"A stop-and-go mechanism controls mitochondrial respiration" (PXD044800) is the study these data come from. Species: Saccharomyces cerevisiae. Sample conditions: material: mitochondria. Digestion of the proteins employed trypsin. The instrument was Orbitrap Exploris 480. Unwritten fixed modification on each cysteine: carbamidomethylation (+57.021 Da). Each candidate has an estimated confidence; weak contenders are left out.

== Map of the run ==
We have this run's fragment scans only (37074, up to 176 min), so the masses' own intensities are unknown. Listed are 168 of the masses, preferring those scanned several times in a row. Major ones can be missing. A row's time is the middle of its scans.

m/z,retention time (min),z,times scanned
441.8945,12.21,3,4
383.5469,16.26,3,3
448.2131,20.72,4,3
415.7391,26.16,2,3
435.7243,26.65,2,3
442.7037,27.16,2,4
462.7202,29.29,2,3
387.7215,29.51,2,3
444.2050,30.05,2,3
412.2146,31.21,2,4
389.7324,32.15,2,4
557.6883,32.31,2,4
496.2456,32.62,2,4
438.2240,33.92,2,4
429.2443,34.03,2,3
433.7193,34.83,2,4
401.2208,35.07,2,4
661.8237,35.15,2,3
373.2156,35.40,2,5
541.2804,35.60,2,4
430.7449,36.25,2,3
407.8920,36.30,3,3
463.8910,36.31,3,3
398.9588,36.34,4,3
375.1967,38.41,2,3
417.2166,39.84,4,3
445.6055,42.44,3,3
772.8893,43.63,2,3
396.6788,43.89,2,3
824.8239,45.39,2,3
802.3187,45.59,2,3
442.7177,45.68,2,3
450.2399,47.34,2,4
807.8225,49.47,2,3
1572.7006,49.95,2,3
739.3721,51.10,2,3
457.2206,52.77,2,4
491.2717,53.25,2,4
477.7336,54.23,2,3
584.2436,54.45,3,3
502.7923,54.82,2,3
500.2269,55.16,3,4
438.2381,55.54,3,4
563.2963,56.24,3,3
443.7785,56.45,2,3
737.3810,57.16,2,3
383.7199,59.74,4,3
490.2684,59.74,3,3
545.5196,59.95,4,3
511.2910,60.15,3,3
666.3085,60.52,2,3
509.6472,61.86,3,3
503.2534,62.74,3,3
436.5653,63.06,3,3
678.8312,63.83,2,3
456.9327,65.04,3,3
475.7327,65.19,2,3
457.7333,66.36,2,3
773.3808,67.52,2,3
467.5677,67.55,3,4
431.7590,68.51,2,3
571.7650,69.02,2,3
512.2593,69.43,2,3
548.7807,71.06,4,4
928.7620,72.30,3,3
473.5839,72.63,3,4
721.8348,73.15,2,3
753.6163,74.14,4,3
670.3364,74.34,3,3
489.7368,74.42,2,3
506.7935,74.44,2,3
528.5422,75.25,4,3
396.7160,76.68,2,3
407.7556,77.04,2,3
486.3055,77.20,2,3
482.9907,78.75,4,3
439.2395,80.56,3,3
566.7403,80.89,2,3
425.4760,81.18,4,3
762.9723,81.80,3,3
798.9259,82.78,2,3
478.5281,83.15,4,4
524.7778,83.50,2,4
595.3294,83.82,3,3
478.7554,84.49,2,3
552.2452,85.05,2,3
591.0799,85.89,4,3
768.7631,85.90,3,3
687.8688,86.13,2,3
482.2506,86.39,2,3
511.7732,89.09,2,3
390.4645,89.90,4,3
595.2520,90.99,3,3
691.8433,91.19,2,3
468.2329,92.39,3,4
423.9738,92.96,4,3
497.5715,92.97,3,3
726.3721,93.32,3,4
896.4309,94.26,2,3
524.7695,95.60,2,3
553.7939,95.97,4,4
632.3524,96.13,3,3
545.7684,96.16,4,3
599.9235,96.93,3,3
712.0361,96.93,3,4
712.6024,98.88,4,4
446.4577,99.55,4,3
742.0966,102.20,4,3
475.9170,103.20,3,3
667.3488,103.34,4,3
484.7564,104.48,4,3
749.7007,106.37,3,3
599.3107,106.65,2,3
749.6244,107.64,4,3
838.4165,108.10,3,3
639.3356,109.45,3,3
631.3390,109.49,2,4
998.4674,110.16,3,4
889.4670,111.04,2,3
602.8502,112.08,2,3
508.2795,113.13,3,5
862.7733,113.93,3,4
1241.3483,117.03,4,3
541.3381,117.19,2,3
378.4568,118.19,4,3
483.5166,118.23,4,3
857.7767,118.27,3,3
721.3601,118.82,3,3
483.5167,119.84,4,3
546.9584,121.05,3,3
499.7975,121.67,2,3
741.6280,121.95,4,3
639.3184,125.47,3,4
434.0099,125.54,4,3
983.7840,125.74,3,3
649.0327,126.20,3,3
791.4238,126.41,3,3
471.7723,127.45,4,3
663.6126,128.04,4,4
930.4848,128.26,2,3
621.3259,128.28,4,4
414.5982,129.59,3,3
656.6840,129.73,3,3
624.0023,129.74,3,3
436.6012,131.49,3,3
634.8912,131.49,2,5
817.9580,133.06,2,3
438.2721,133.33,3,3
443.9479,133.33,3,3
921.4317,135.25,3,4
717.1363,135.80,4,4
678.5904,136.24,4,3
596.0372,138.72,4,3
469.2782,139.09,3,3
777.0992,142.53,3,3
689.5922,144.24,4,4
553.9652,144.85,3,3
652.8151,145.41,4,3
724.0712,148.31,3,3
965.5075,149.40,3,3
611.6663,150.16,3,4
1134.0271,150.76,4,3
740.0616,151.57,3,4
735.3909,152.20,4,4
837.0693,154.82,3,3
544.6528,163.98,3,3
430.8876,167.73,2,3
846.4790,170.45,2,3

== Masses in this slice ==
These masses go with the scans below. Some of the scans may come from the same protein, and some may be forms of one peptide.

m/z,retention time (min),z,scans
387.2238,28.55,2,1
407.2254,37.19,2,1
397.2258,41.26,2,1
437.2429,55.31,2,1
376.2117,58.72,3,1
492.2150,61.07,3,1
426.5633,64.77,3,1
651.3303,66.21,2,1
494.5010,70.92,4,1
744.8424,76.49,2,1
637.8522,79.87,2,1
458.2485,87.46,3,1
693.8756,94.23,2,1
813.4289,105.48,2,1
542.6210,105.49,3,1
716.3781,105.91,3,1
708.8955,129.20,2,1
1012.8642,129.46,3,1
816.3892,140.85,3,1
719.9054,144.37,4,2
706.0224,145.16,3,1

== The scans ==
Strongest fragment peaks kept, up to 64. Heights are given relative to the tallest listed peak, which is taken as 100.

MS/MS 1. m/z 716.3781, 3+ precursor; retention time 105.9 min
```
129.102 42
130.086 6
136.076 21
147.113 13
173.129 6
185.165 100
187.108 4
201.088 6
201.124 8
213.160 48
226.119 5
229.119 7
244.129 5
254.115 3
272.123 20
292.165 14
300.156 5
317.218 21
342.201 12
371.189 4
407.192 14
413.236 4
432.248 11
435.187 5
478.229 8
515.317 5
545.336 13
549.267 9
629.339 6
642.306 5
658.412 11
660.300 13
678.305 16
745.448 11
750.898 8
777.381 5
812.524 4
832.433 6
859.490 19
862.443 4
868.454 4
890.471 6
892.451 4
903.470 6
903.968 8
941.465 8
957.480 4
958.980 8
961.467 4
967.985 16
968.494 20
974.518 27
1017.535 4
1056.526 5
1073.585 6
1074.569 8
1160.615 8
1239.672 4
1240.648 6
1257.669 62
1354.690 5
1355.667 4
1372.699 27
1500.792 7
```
Interpreted peaks:
185.165: a2
1257.669: y12
213.160: b2
129.102: y1-H2O
974.518: y9
1372.699: y13
317.218: y3
136.076: imm. Y
968.494: y18++ isotope
272.123: internal EAA
859.490: y8
967.985: y18++
292.165: internal YK
407.192: internal YKD
545.336: y5
147.113: y1
342.201: b3
432.248: y4
745.448: y7
658.412: y6
958.980: y18-H2O++
478.229: internal AYKD
1160.615: y11
903.968: y17++ isotope
750.898: y14++
201.124: internal SL
229.119: internal VE
1500.792: y14
1073.585: y10
173.129: internal SL-CO
201.088: internal EA
890.471: b8
1240.648: y12-NH3
903.470: y17++
130.086: y1-NH3
629.339: y12++
832.433: y15++
1056.526: b10-H2O
244.129: internal KD
435.187: internal EAAY
300.156: internal VEA
1354.690: y13-H2O
957.480: y9-NH3
1239.672: y12-H2O
1017.535: y19++
187.108: internal SV
413.236: b4
1355.667: y13-NH3
254.115: internal EAA-H2O
ID: IVEAAYKDPSVDNSLLDGIK
Posterior probability: 99%
From: Mitochondrial metalloendopeptidase OMA1 (OMA1, P36163)

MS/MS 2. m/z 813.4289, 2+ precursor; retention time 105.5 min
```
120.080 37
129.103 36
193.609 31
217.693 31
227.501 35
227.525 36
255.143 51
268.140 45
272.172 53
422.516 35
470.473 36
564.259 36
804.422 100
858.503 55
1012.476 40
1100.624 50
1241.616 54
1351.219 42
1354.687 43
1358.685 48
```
Interpreted peaks:
804.422: precursor-H2O++
858.503: y8
272.172: y2
255.143: y2-NH3
1100.624: y10
268.140: b2
1354.687: b12
ID: (-17.03)-QREELETTALSLPR
Posterior probability: 90%
From: COX3 mRNA-specific translational activator PET494 (PET494, P07390)

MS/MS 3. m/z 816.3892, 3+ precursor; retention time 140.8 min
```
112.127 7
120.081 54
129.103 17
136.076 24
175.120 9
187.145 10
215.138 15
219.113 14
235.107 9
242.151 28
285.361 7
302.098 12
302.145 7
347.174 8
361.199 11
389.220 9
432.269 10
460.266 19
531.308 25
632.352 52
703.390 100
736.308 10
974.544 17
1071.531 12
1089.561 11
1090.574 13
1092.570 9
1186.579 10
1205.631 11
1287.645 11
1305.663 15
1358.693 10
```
Interpreted peaks:
703.390: y6
120.081: imm. F
632.352: y5
242.151: b3
531.308: y4
136.076: imm. Y
460.266: y3
974.544: y9
215.138: internal TL
219.113: internal FA
302.098: internal DEG
361.199: y2
1287.645: y12-H2O
187.145: internal TL-CO
1186.579: y11-H2O
389.220: b4
235.107: internal AY
175.120: y1
ID: GAIFAYDEGFATDDGTLATAVWR
Posterior probability: 99%
From: Protein CBP3, mitochondrial (CBP3, P21560)

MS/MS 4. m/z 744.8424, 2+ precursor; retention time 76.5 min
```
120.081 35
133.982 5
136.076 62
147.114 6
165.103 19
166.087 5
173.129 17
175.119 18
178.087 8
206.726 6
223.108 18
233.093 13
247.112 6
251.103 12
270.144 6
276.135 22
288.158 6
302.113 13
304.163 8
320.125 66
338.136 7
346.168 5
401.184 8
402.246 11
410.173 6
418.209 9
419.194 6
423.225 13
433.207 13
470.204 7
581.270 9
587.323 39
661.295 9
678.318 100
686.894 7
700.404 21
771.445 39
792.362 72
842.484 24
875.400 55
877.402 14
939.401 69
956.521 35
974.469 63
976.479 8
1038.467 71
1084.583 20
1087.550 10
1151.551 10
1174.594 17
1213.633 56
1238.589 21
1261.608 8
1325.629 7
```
Interpreted peaks:
678.318: y5
792.362: y6
1038.467: y8
939.401: y7
320.125: b3-H2O
974.469: y8-CH4SO
136.076: imm. Y
875.400: y7-CH4SO
1238.589: y10
175.119: y1
223.108: a2
1174.594: y10-CH4SO
433.207: b4-H2O
233.093: b2-H2O
251.103: b2
1151.551: y9
1087.550: y9-CH4SO
581.270: y4
661.295: y5-NH3
418.209: y3
401.184: y3-NH3
304.163: y2
470.204: y7++
1325.629: y11
338.136: b3
247.112: internal VM(+15.99)
270.144: internal SSI-H2O
288.158: internal SSI
ID: YSSIVM(+15.99)NPYNER
Posterior probability: 99%
From: COX3 mRNA-specific translational activator PET494 (PET494, P07390)

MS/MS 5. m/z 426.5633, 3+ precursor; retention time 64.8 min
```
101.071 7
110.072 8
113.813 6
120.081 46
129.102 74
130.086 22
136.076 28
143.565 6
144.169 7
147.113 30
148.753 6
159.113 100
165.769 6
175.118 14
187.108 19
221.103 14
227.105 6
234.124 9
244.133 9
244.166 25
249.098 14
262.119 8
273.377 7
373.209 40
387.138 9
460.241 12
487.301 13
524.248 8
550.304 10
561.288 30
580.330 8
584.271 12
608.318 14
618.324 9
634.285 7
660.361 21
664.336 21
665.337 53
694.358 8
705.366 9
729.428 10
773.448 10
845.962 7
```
Interpreted peaks:
129.102: y1-H2O
120.081: imm. F
373.209: y3
147.113: y1
561.288: y5
130.086: y1-NH3
660.361: y6
187.108: y3++
460.241: y4
773.448: y7
618.324: b5
234.124: a2
262.119: b2
ID: NFDKIVTSPEK
Posterior probability: 99%
From: COX3 mRNA-specific translational activator PET494 (PET494, P07390)

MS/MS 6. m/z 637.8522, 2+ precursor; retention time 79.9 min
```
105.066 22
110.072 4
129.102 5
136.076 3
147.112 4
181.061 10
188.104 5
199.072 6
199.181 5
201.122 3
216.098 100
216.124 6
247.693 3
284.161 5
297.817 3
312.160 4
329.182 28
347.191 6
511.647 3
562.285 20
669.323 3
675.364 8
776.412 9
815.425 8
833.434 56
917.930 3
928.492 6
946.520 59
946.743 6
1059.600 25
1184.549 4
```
Interpreted peaks:
216.098: b2
946.520: y9
833.434: y8
329.182: b3
1059.600: y10
562.285: y5
776.412: y7
675.364: y6
815.425: y8-H2O
347.191: y3
199.072: b2-NH3
129.102: y1-H2O
188.104: a2
147.112: y1
201.122: internal IS
ID: SQILGTISQAEK
Posterior probability: 99%
From: COX3 mRNA-specific translational activator PET494 (PET494, P07390)

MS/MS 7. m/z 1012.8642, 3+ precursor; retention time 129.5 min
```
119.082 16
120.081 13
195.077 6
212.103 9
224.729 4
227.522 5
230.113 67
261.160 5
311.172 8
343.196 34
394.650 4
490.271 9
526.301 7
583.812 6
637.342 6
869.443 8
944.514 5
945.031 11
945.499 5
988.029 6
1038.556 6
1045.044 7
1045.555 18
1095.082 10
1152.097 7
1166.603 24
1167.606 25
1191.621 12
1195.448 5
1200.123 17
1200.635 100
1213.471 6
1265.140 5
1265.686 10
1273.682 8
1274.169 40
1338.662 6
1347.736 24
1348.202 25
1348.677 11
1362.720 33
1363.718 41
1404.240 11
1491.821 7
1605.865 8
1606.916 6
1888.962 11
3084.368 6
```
Interpreted peaks:
1200.635: y22++
230.113: b2
1363.718: y12 isotope
1274.169: y23++
343.196: b3
1362.720: y12
1167.606: y10 isotope
1166.603: y10
1045.555: y19++
120.081: imm. F
1191.621: y22-H2O++
1404.240: y25++
1265.686: y11
1095.082: y20++
212.103: b2-H2O
490.271: b4
869.443: y7
311.172: internal PNV
1152.097: y21++
526.301: internal PSVNK
583.812: y10++
637.342: b5
988.029: y18++
1338.662: y24-H2O++
944.514: y17++
261.160: internal LF
1265.140: y23-H2O++
ID: TQLFFPNVN(+0.98)SPSVNKPVPSISLETYTR
Posterior probability: 90%
From: COX3 mRNA-specific translational activator PET494 (PET494, P07390)

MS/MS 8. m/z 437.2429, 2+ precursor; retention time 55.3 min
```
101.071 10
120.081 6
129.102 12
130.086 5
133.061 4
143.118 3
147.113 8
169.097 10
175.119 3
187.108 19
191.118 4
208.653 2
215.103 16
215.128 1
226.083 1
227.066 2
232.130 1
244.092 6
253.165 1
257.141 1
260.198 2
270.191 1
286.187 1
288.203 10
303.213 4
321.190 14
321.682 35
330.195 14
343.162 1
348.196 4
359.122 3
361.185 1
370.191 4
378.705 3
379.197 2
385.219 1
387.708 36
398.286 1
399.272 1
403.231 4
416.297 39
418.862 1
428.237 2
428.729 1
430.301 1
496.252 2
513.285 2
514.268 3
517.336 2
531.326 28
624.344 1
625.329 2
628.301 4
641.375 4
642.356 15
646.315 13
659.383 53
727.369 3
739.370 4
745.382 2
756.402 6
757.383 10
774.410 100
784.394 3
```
Interpreted peaks:
416.297: y3
531.326: y4
129.102: y1-H2O
101.071: imm. Q
147.113: y1
244.092: b2
130.086: y1-NH3
303.213: y2
727.369: b6
428.237: precursor-H2O++
227.066: b2-NH3
226.083: b2-H2O
399.272: y3-NH3
286.187: y2-NH3
343.162: b3
428.729: precursor-NH3++
398.286: y3-H2O
ID: DQVDLRK
Posterior probability: 80%
From: U4/U6 small nuclear ribonucleoprotein PRP3 (PRP3, Q03338), if the peptide is right

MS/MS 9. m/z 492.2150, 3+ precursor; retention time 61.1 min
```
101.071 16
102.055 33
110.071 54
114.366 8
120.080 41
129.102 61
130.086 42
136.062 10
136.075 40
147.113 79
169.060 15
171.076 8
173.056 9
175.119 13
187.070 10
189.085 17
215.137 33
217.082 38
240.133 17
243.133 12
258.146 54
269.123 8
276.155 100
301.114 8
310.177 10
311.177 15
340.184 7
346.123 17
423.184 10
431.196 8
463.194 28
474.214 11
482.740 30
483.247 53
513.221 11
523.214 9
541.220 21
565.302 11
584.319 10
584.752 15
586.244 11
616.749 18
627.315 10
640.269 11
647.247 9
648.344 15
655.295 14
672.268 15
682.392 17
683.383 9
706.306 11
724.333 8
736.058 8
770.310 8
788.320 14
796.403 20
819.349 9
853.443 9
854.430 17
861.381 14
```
Interpreted peaks:
276.155: y2
147.113: y1
129.102: y1-H2O
110.071: imm. H
258.146: y2-H2O
130.086: y1-NH3
136.075: imm. Y
102.055: imm. E
215.137: a2
463.194: y6++
616.749: y9++
584.752: y9-CH4SO++
169.060: internal EG-H2O
672.268: y10-H2O++
788.320: y5
861.381: y6-CH4SO
243.133: b2
586.244: y4
187.070: internal EG
423.184: y3
770.310: y5-H2O
431.196: y6-CH4SO++
ID: LEGSYHW(+15.99)YM(+15.99)EK
Posterior probability: 75%
From: Succinate dehydrogenase [ubiquinone] cytochrome b small subunit, mitochondrial (SDH4, P37298), if the peptide is right

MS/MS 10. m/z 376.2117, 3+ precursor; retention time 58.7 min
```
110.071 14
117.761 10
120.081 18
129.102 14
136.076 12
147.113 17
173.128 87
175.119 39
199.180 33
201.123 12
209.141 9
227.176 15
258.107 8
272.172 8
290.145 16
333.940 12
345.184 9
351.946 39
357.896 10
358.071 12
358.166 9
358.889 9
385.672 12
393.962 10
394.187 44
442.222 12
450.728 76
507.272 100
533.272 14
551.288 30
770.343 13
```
Interpreted peaks:
507.272: y8++
450.728: y7++
394.187: y6++
175.119: y1
199.180: a2
290.145: y2
227.176: b2
770.343: y6-NH3
385.672: y6-NH3++
ID: ILLPRDEDR
Posterior probability: 99%
From: COX3 mRNA-specific translational activator PET494 (PET494, P07390)

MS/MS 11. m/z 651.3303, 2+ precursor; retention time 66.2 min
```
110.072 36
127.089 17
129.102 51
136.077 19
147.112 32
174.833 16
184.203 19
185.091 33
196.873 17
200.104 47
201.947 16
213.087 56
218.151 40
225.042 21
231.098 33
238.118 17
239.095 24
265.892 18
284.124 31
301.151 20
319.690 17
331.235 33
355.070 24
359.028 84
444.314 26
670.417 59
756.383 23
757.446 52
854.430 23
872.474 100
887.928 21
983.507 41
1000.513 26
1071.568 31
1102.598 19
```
Interpreted peaks:
872.474: y8
670.417: y6
213.087: b2-H2O
757.446: y7
129.102: y1-H2O
200.104: internal AQ
983.507: y9-NH3
218.151: y2
185.091: internal SP
231.098: b2
331.235: y3
147.112: y1
284.124: b3-H2O
1071.568: y10
1000.513: y9
444.314: y4
301.151: internal TAQ
ID: ETAQDSPELLAK
Posterior probability: 99%
From: Protein CBP3, mitochondrial (CBP3, P21560)

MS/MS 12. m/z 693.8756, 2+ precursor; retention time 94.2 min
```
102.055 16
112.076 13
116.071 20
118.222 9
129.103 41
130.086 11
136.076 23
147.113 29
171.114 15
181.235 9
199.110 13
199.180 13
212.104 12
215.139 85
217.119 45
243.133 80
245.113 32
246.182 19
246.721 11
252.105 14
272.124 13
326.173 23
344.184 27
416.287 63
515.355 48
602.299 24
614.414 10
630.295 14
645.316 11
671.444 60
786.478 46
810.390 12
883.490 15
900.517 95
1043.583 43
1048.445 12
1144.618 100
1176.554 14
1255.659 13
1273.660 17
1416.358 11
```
Interpreted peaks:
1144.618: y11
900.517: y9
215.139: a2
243.133: b2
416.287: y4
671.444: y7
515.355: y5
786.478: y8
217.119: internal TE(+14.02)-CO
1043.583: y10
129.103: y1-H2O
245.113: internal TE(+14.02)
147.113: y1
344.184: b3
326.173: b3-H2O
246.182: y2
1273.660: y12
102.055: imm. E
883.490: y9-NH3
171.114: internal GL
1255.659: y12-H2O
272.124: internal DGV
130.086: y1-NH3
614.414: y6
ID: LETE(+14.02)NDGVVGLVK
Posterior probability: 90%
From: Succinate dehydrogenase [ubiquinone] cytochrome b small subunit, mitochondrial (SDH4, P37298)

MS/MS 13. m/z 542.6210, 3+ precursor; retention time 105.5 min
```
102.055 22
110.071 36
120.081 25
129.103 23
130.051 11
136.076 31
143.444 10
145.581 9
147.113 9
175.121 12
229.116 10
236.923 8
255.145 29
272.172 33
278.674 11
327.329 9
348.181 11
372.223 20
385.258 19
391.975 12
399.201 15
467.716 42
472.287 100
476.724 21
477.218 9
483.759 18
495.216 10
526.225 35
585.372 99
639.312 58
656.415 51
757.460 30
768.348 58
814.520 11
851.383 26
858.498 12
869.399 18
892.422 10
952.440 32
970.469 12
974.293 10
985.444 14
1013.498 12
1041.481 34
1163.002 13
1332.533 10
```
Interpreted peaks:
472.287: y4
585.372: y5
768.348: b6
639.312: b5
656.415: y6
526.225: b4
1041.481: b9
272.172: y2
952.440: b8-H2O
757.460: y7
255.145: y2-NH3
851.383: b7-H2O
102.055: imm. E
476.724: b8-H2O++
385.258: y3
869.399: b7
175.121: y1
858.498: y8
477.218: b8-NH3++
ID: (-17.03)-QREELETTALSLPR
Posterior probability: 99%
From: COX3 mRNA-specific translational activator PET494 (PET494, P07390)

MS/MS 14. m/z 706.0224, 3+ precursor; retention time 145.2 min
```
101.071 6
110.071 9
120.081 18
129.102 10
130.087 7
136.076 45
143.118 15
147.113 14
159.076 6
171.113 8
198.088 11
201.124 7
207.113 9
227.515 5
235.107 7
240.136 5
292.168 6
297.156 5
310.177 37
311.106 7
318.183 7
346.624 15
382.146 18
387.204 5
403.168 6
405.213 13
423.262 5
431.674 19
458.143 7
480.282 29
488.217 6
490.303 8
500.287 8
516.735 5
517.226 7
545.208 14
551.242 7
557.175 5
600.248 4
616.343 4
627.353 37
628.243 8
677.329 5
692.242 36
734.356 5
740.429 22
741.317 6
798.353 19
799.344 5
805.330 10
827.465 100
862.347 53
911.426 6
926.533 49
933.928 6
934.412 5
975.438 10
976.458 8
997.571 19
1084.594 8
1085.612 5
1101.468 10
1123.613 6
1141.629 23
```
Interpreted peaks:
827.465: y7
862.347: b7
926.533: y8
136.076: imm. Y
627.353: y5
310.177: y2
692.242: b5
480.282: y4
1141.629: y11
740.429: y6
997.571: y9
798.353: b7-CH4SO
120.081: imm. F
382.146: b3
143.118: internal LG-CO
545.208: b4
147.113: y1
405.213: internal SLFG
1101.468: b10-H2O
129.102: y1-H2O
805.330: b6
975.438: b8
207.113: a2
171.113: internal LG
1084.594: y10
628.243: b5-CH4SO
235.107: b2
311.106: internal M(+15.99)Y
318.183: internal LFG
458.143: internal M(+15.99)YM(+15.99)
201.124: internal SL
130.087: y1-NH3
159.076: internal SA
1123.613: y11-H2O
292.168: y2-H2O
423.262: y3
ID: YAM(+15.99)YM(+15.99)LGLGSAVSLFGIYK
Posterior probability: 99%
From: Succinate dehydrogenase [ubiquinone] cytochrome b small subunit, mitochondrial (SDH4, P37298)

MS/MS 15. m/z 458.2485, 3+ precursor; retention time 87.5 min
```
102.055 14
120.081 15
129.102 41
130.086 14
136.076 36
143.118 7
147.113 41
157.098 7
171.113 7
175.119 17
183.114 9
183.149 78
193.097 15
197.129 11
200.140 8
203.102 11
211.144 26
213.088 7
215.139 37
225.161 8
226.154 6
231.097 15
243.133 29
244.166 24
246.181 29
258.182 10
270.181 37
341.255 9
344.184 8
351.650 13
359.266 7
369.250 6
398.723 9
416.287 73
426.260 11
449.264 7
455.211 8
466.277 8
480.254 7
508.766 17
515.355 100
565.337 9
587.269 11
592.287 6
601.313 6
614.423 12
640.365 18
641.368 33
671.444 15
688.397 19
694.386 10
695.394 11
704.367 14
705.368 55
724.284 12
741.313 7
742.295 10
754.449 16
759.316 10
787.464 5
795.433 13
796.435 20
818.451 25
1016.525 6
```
Relative to scan 12, the neutral mass is about 14.01 Da lighter. Recurring here: that scan's b2, b3, y1, y2, y4, y5, y6 and y7.
Interpreted peaks:
515.355: y5
416.287: y4
129.102: y1-H2O
147.113: y1
215.139: a2
270.181: internal VGL
246.181: y2
243.133: b2
671.444: y7
130.086: y1-NH3
102.055: imm. E
614.423: y6
587.269: b5
759.316: b7
742.295: b7-NH3
258.182: y5++
341.255: y3-H2O
455.211: b4-H2O
344.184: b3
359.266: y3
369.250: internal VVGL
ID: LETENDGVVGLVK
Posterior probability: 99%
From: Succinate dehydrogenase [ubiquinone] cytochrome b small subunit, mitochondrial (SDH4, P37298)

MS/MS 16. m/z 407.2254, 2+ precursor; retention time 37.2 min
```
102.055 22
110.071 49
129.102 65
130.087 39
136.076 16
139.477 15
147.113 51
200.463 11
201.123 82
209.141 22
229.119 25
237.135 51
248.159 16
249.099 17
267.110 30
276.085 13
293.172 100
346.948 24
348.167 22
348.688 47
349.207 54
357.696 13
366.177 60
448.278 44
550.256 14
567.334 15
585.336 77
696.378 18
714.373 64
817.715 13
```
Interpreted peaks:
293.172: y5++
201.123: a2
585.336: y5
129.102: y1-H2O
714.373: y6
366.177: b3
349.207: y3
147.113: y1
237.135: internal HV
110.071: imm. H
348.688: y6-H2O++
448.278: y4
130.087: y1-NH3
267.110: internal EH
229.119: b2
209.141: internal HV-CO
348.167: b3-H2O
102.055: imm. E
249.099: internal EH-H2O
248.159: y2
357.696: y6++
ID: VEHVTTK
Posterior probability: 99%
From: Mitochondrial genome maintenance protein MGM101 (MGM101, P32787)

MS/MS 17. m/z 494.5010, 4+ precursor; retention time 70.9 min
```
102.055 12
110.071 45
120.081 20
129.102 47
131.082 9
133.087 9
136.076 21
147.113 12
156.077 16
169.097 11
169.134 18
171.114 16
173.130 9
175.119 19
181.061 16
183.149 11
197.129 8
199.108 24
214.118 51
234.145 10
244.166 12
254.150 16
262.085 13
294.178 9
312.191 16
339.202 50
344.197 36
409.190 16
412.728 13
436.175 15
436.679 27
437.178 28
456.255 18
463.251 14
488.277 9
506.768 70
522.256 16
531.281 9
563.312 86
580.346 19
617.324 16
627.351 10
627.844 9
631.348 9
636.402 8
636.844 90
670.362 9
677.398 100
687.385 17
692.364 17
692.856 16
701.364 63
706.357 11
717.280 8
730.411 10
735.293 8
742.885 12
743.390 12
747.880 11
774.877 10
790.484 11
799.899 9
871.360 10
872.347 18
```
Interpreted peaks:
636.844: y11++
563.312: y10++
506.768: y9++
701.364: y12++
214.118: b3
110.071: imm. H
344.197: y6++
120.081: imm. F
175.119: y1
692.364: y12-H2O++
687.385: y6
692.856: y12-NH3++
463.251: y8++
412.728: y7++
262.085: internal NM(+15.99)
743.390: y13-CH4SO++ isotope
102.055: imm. E
742.885: y13-CH4SO++
169.097: internal PA
774.877: y13++
670.362: y6-NH3
627.844: y11-H2O++
ID: GGVVNM(+15.99)EFLSTHPASTRR
Posterior probability: 99%
From: Mitochondrial metalloendopeptidase OMA1 (OMA1, P36163)

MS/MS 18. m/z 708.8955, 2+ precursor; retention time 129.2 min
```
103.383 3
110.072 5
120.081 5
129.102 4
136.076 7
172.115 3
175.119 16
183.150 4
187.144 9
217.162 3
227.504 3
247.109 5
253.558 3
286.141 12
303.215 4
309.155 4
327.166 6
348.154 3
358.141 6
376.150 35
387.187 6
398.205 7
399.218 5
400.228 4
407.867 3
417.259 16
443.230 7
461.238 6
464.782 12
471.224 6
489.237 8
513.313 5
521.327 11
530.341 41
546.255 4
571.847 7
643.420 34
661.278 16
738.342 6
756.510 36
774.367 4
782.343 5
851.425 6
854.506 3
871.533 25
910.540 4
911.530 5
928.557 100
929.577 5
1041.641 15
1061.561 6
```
Interpreted peaks:
928.557: y8
530.341: y4
756.510: y6
376.150: b3
643.420: y5
871.533: y7
661.278: b6
175.119: y1
417.259: y3
1041.641: y9
464.782: y8++
286.141: internal LGD
521.327: y9++
489.237: b4
136.076: imm. Y
571.847: y10++
358.141: b3-H2O
387.187: internal TLGD
461.238: a4
471.224: b4-H2O
911.530: y8-NH3
513.313: y4-NH3
247.109: a2
546.255: b5
774.367: b7
400.228: y3-NH3
910.540: y8-H2O
303.215: y2
348.154: a3
854.506: y7-NH3
ID: (-17.03)-QYTLGDLILNKR
Posterior probability: 99%
From: COX3 mRNA-specific translational activator PET494 (PET494, P07390)

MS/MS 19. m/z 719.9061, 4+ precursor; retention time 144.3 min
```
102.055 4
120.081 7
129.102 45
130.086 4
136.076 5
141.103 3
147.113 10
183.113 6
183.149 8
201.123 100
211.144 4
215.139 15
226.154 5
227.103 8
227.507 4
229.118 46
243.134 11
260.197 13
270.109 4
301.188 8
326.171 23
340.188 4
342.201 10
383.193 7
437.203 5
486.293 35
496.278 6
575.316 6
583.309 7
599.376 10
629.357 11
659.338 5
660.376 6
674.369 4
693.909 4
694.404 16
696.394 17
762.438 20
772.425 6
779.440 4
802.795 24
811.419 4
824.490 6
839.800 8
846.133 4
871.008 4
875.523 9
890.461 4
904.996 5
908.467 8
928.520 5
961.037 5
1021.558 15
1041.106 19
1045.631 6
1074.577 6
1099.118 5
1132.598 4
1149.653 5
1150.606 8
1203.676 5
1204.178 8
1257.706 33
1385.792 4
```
Interpreted peaks:
201.123: a2
229.118: b2
129.102: y1-H2O
486.293: y4
1257.706: y11
802.795: y21+++
326.171: internal PLD
762.438: y6
1041.106: y18++
696.394: internal PKDIEI
694.404: y18+++
1021.558: b9
215.139: internal IE-CO
260.197: y2
629.357: y11++
243.134: internal IE
342.201: b3
147.113: y1
599.376: y5
875.523: y7
1204.178: y21++ isotope
227.103: internal EP
183.149: internal PL-CO
383.193: internal PDGL
583.309: internal PKDIE
1045.631: y9
496.278: internal PDGLI
136.076: imm. Y
928.520: y16++
1203.676: y21++
659.338: internal PDGLIY
226.154: internal PK
871.008: y15++
211.144: internal PL
340.188: internal IEP
270.109: internal PDG
102.055: imm. E
1385.792: y12
130.086: y1-NH3
ID: DLIEPLDPKDIEIKPDGLIYLPEIK
Posterior probability: 99%
From: Mitochondrial genome maintenance protein MGM101 (MGM101, P32787)

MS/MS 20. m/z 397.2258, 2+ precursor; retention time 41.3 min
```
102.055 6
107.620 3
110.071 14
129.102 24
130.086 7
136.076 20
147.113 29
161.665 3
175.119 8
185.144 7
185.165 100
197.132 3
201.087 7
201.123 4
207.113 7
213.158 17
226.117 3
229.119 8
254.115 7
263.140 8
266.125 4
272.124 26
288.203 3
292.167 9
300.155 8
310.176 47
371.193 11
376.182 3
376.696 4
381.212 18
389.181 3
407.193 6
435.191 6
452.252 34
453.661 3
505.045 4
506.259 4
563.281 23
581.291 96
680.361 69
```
Interpreted peaks:
185.165: a2
581.291: y5
680.361: y6
310.176: y2
452.252: y4
147.113: y1
272.124: internal EAA
129.102: y1-H2O
563.281: y5-H2O
136.076: imm. Y
381.212: y3
213.158: b2
371.193: internal VEAA
292.167: y2-H2O
300.155: internal VEA
229.119: internal VE
201.087: internal EA
254.115: internal EAA-H2O
130.086: y1-NH3
102.055: imm. E
201.123: internal VE-CO
ID: IVEAAYK
Posterior probability: 99%
From: Mitochondrial metalloendopeptidase OMA1 (OMA1, P36163)

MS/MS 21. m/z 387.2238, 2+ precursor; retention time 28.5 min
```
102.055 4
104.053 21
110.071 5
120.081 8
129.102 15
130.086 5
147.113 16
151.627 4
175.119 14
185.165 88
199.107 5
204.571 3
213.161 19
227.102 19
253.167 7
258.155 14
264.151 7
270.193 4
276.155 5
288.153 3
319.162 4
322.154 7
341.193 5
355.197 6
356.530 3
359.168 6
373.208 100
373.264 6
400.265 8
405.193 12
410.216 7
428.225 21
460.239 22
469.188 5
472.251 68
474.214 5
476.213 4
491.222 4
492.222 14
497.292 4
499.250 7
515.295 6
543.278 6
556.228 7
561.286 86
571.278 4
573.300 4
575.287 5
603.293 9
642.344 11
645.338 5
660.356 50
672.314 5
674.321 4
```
Against scan 5, the neutral mass is about 504.24 Da lighter. Shared peaks include scan 5's y1, y3, y4, y5 and y6.
Interpreted peaks:
373.208: y3
185.165: a2
561.286: y5
660.356: y6
460.239: y4
213.161: b2
227.102: internal PE
147.113: y1
129.102: y1-H2O
642.344: y6-H2O
543.278: y5-H2O
355.197: y3-H2O
276.155: y2
130.086: y1-NH3
199.107: internal PE-CO
102.055: imm. E
288.153: internal VTS
ID: IVTSPEK
Posterior probability: 99%
From: COX3 mRNA-specific translational activator PET494 (PET494, P07390)

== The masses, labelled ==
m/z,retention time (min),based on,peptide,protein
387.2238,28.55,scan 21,IVTSPEK,PET494
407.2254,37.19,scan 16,VEHVTTK,MGM101
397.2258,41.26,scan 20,IVEAAYK,OMA1
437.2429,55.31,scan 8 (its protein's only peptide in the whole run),DQVDLRK (uncertain),"PRP3, if the peptide is right (rests on one peptide)"
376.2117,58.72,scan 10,ILLPRDEDR,PET494
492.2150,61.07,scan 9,LEGSYHW(+15.99)YM(+15.99)EK (uncertain),"SDH4, if the peptide is right"
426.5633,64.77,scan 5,NFDKIVTSPEK,PET494
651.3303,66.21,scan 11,ETAQDSPELLAK,CBP3
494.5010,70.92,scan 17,GGVVNM(+15.99)EFLSTHPASTRR,OMA1
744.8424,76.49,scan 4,YSSIVM(+15.99)NPYNER,PET494
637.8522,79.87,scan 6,SQILGTISQAEK,PET494
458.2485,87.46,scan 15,LETENDGVVGLVK,SDH4
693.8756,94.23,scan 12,LETE(+14.02)NDGVVGLVK,SDH4
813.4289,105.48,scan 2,(-17.03)-QREELETTALSLPR,PET494
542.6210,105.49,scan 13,(-17.03)-QREELETTALSLPR,PET494
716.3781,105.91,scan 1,IVEAAYKDPSVDNSLLDGIK,OMA1
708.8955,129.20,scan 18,(-17.03)-QYTLGDLILNKR,PET494
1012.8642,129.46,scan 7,TQLFFPNVN(+0.98)SPSVNKPVPSISLETYTR,PET494
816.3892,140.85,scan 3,GAIFAYDEGFATDDGTLATAVWR,CBP3
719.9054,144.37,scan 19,DLIEPLDPKDIEIKPDGLIYLPEIK,MGM101
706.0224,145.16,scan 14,YAM(+15.99)YM(+15.99)LGLGSAVSLFGIYK,SDH4

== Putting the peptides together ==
- Scans 1, 17 and 20: 3 peptides of Mitochondrial metalloendopeptidase OMA1 (OMA1, P36163). These scans cover residues 139-158 and 295-312 of its 345 residues.
- Scans 2, 4, 5, 6, 7, 10, 13, 18 and 21: 8 peptides of COX3 mRNA-specific translational activator PET494 (PET494, P07390). These scans cover residues 116-129, 169-180, 253-263, 355-393 and 441-461 of its 489 residues.
- Scans 3 and 11: 2 peptides of Protein CBP3, mitochondrial (CBP3, P21560). These scans cover residues 39-50 and 223-245 of its 335 residues.
- Scans 12, 14 and 15: 2 peptides of Succinate dehydrogenase [ubiquinone] cytochrome b small subunit, mitochondrial (SDH4, P37298). These scans cover residues 132-163 of its 181 residues. Scan 9 may belong here too.
- Scans 16 and 19: 2 peptides of Mitochondrial genome maintenance protein MGM101 (MGM101, P32787). These scans cover residues 120-144 and 245-251 of its 269 residues.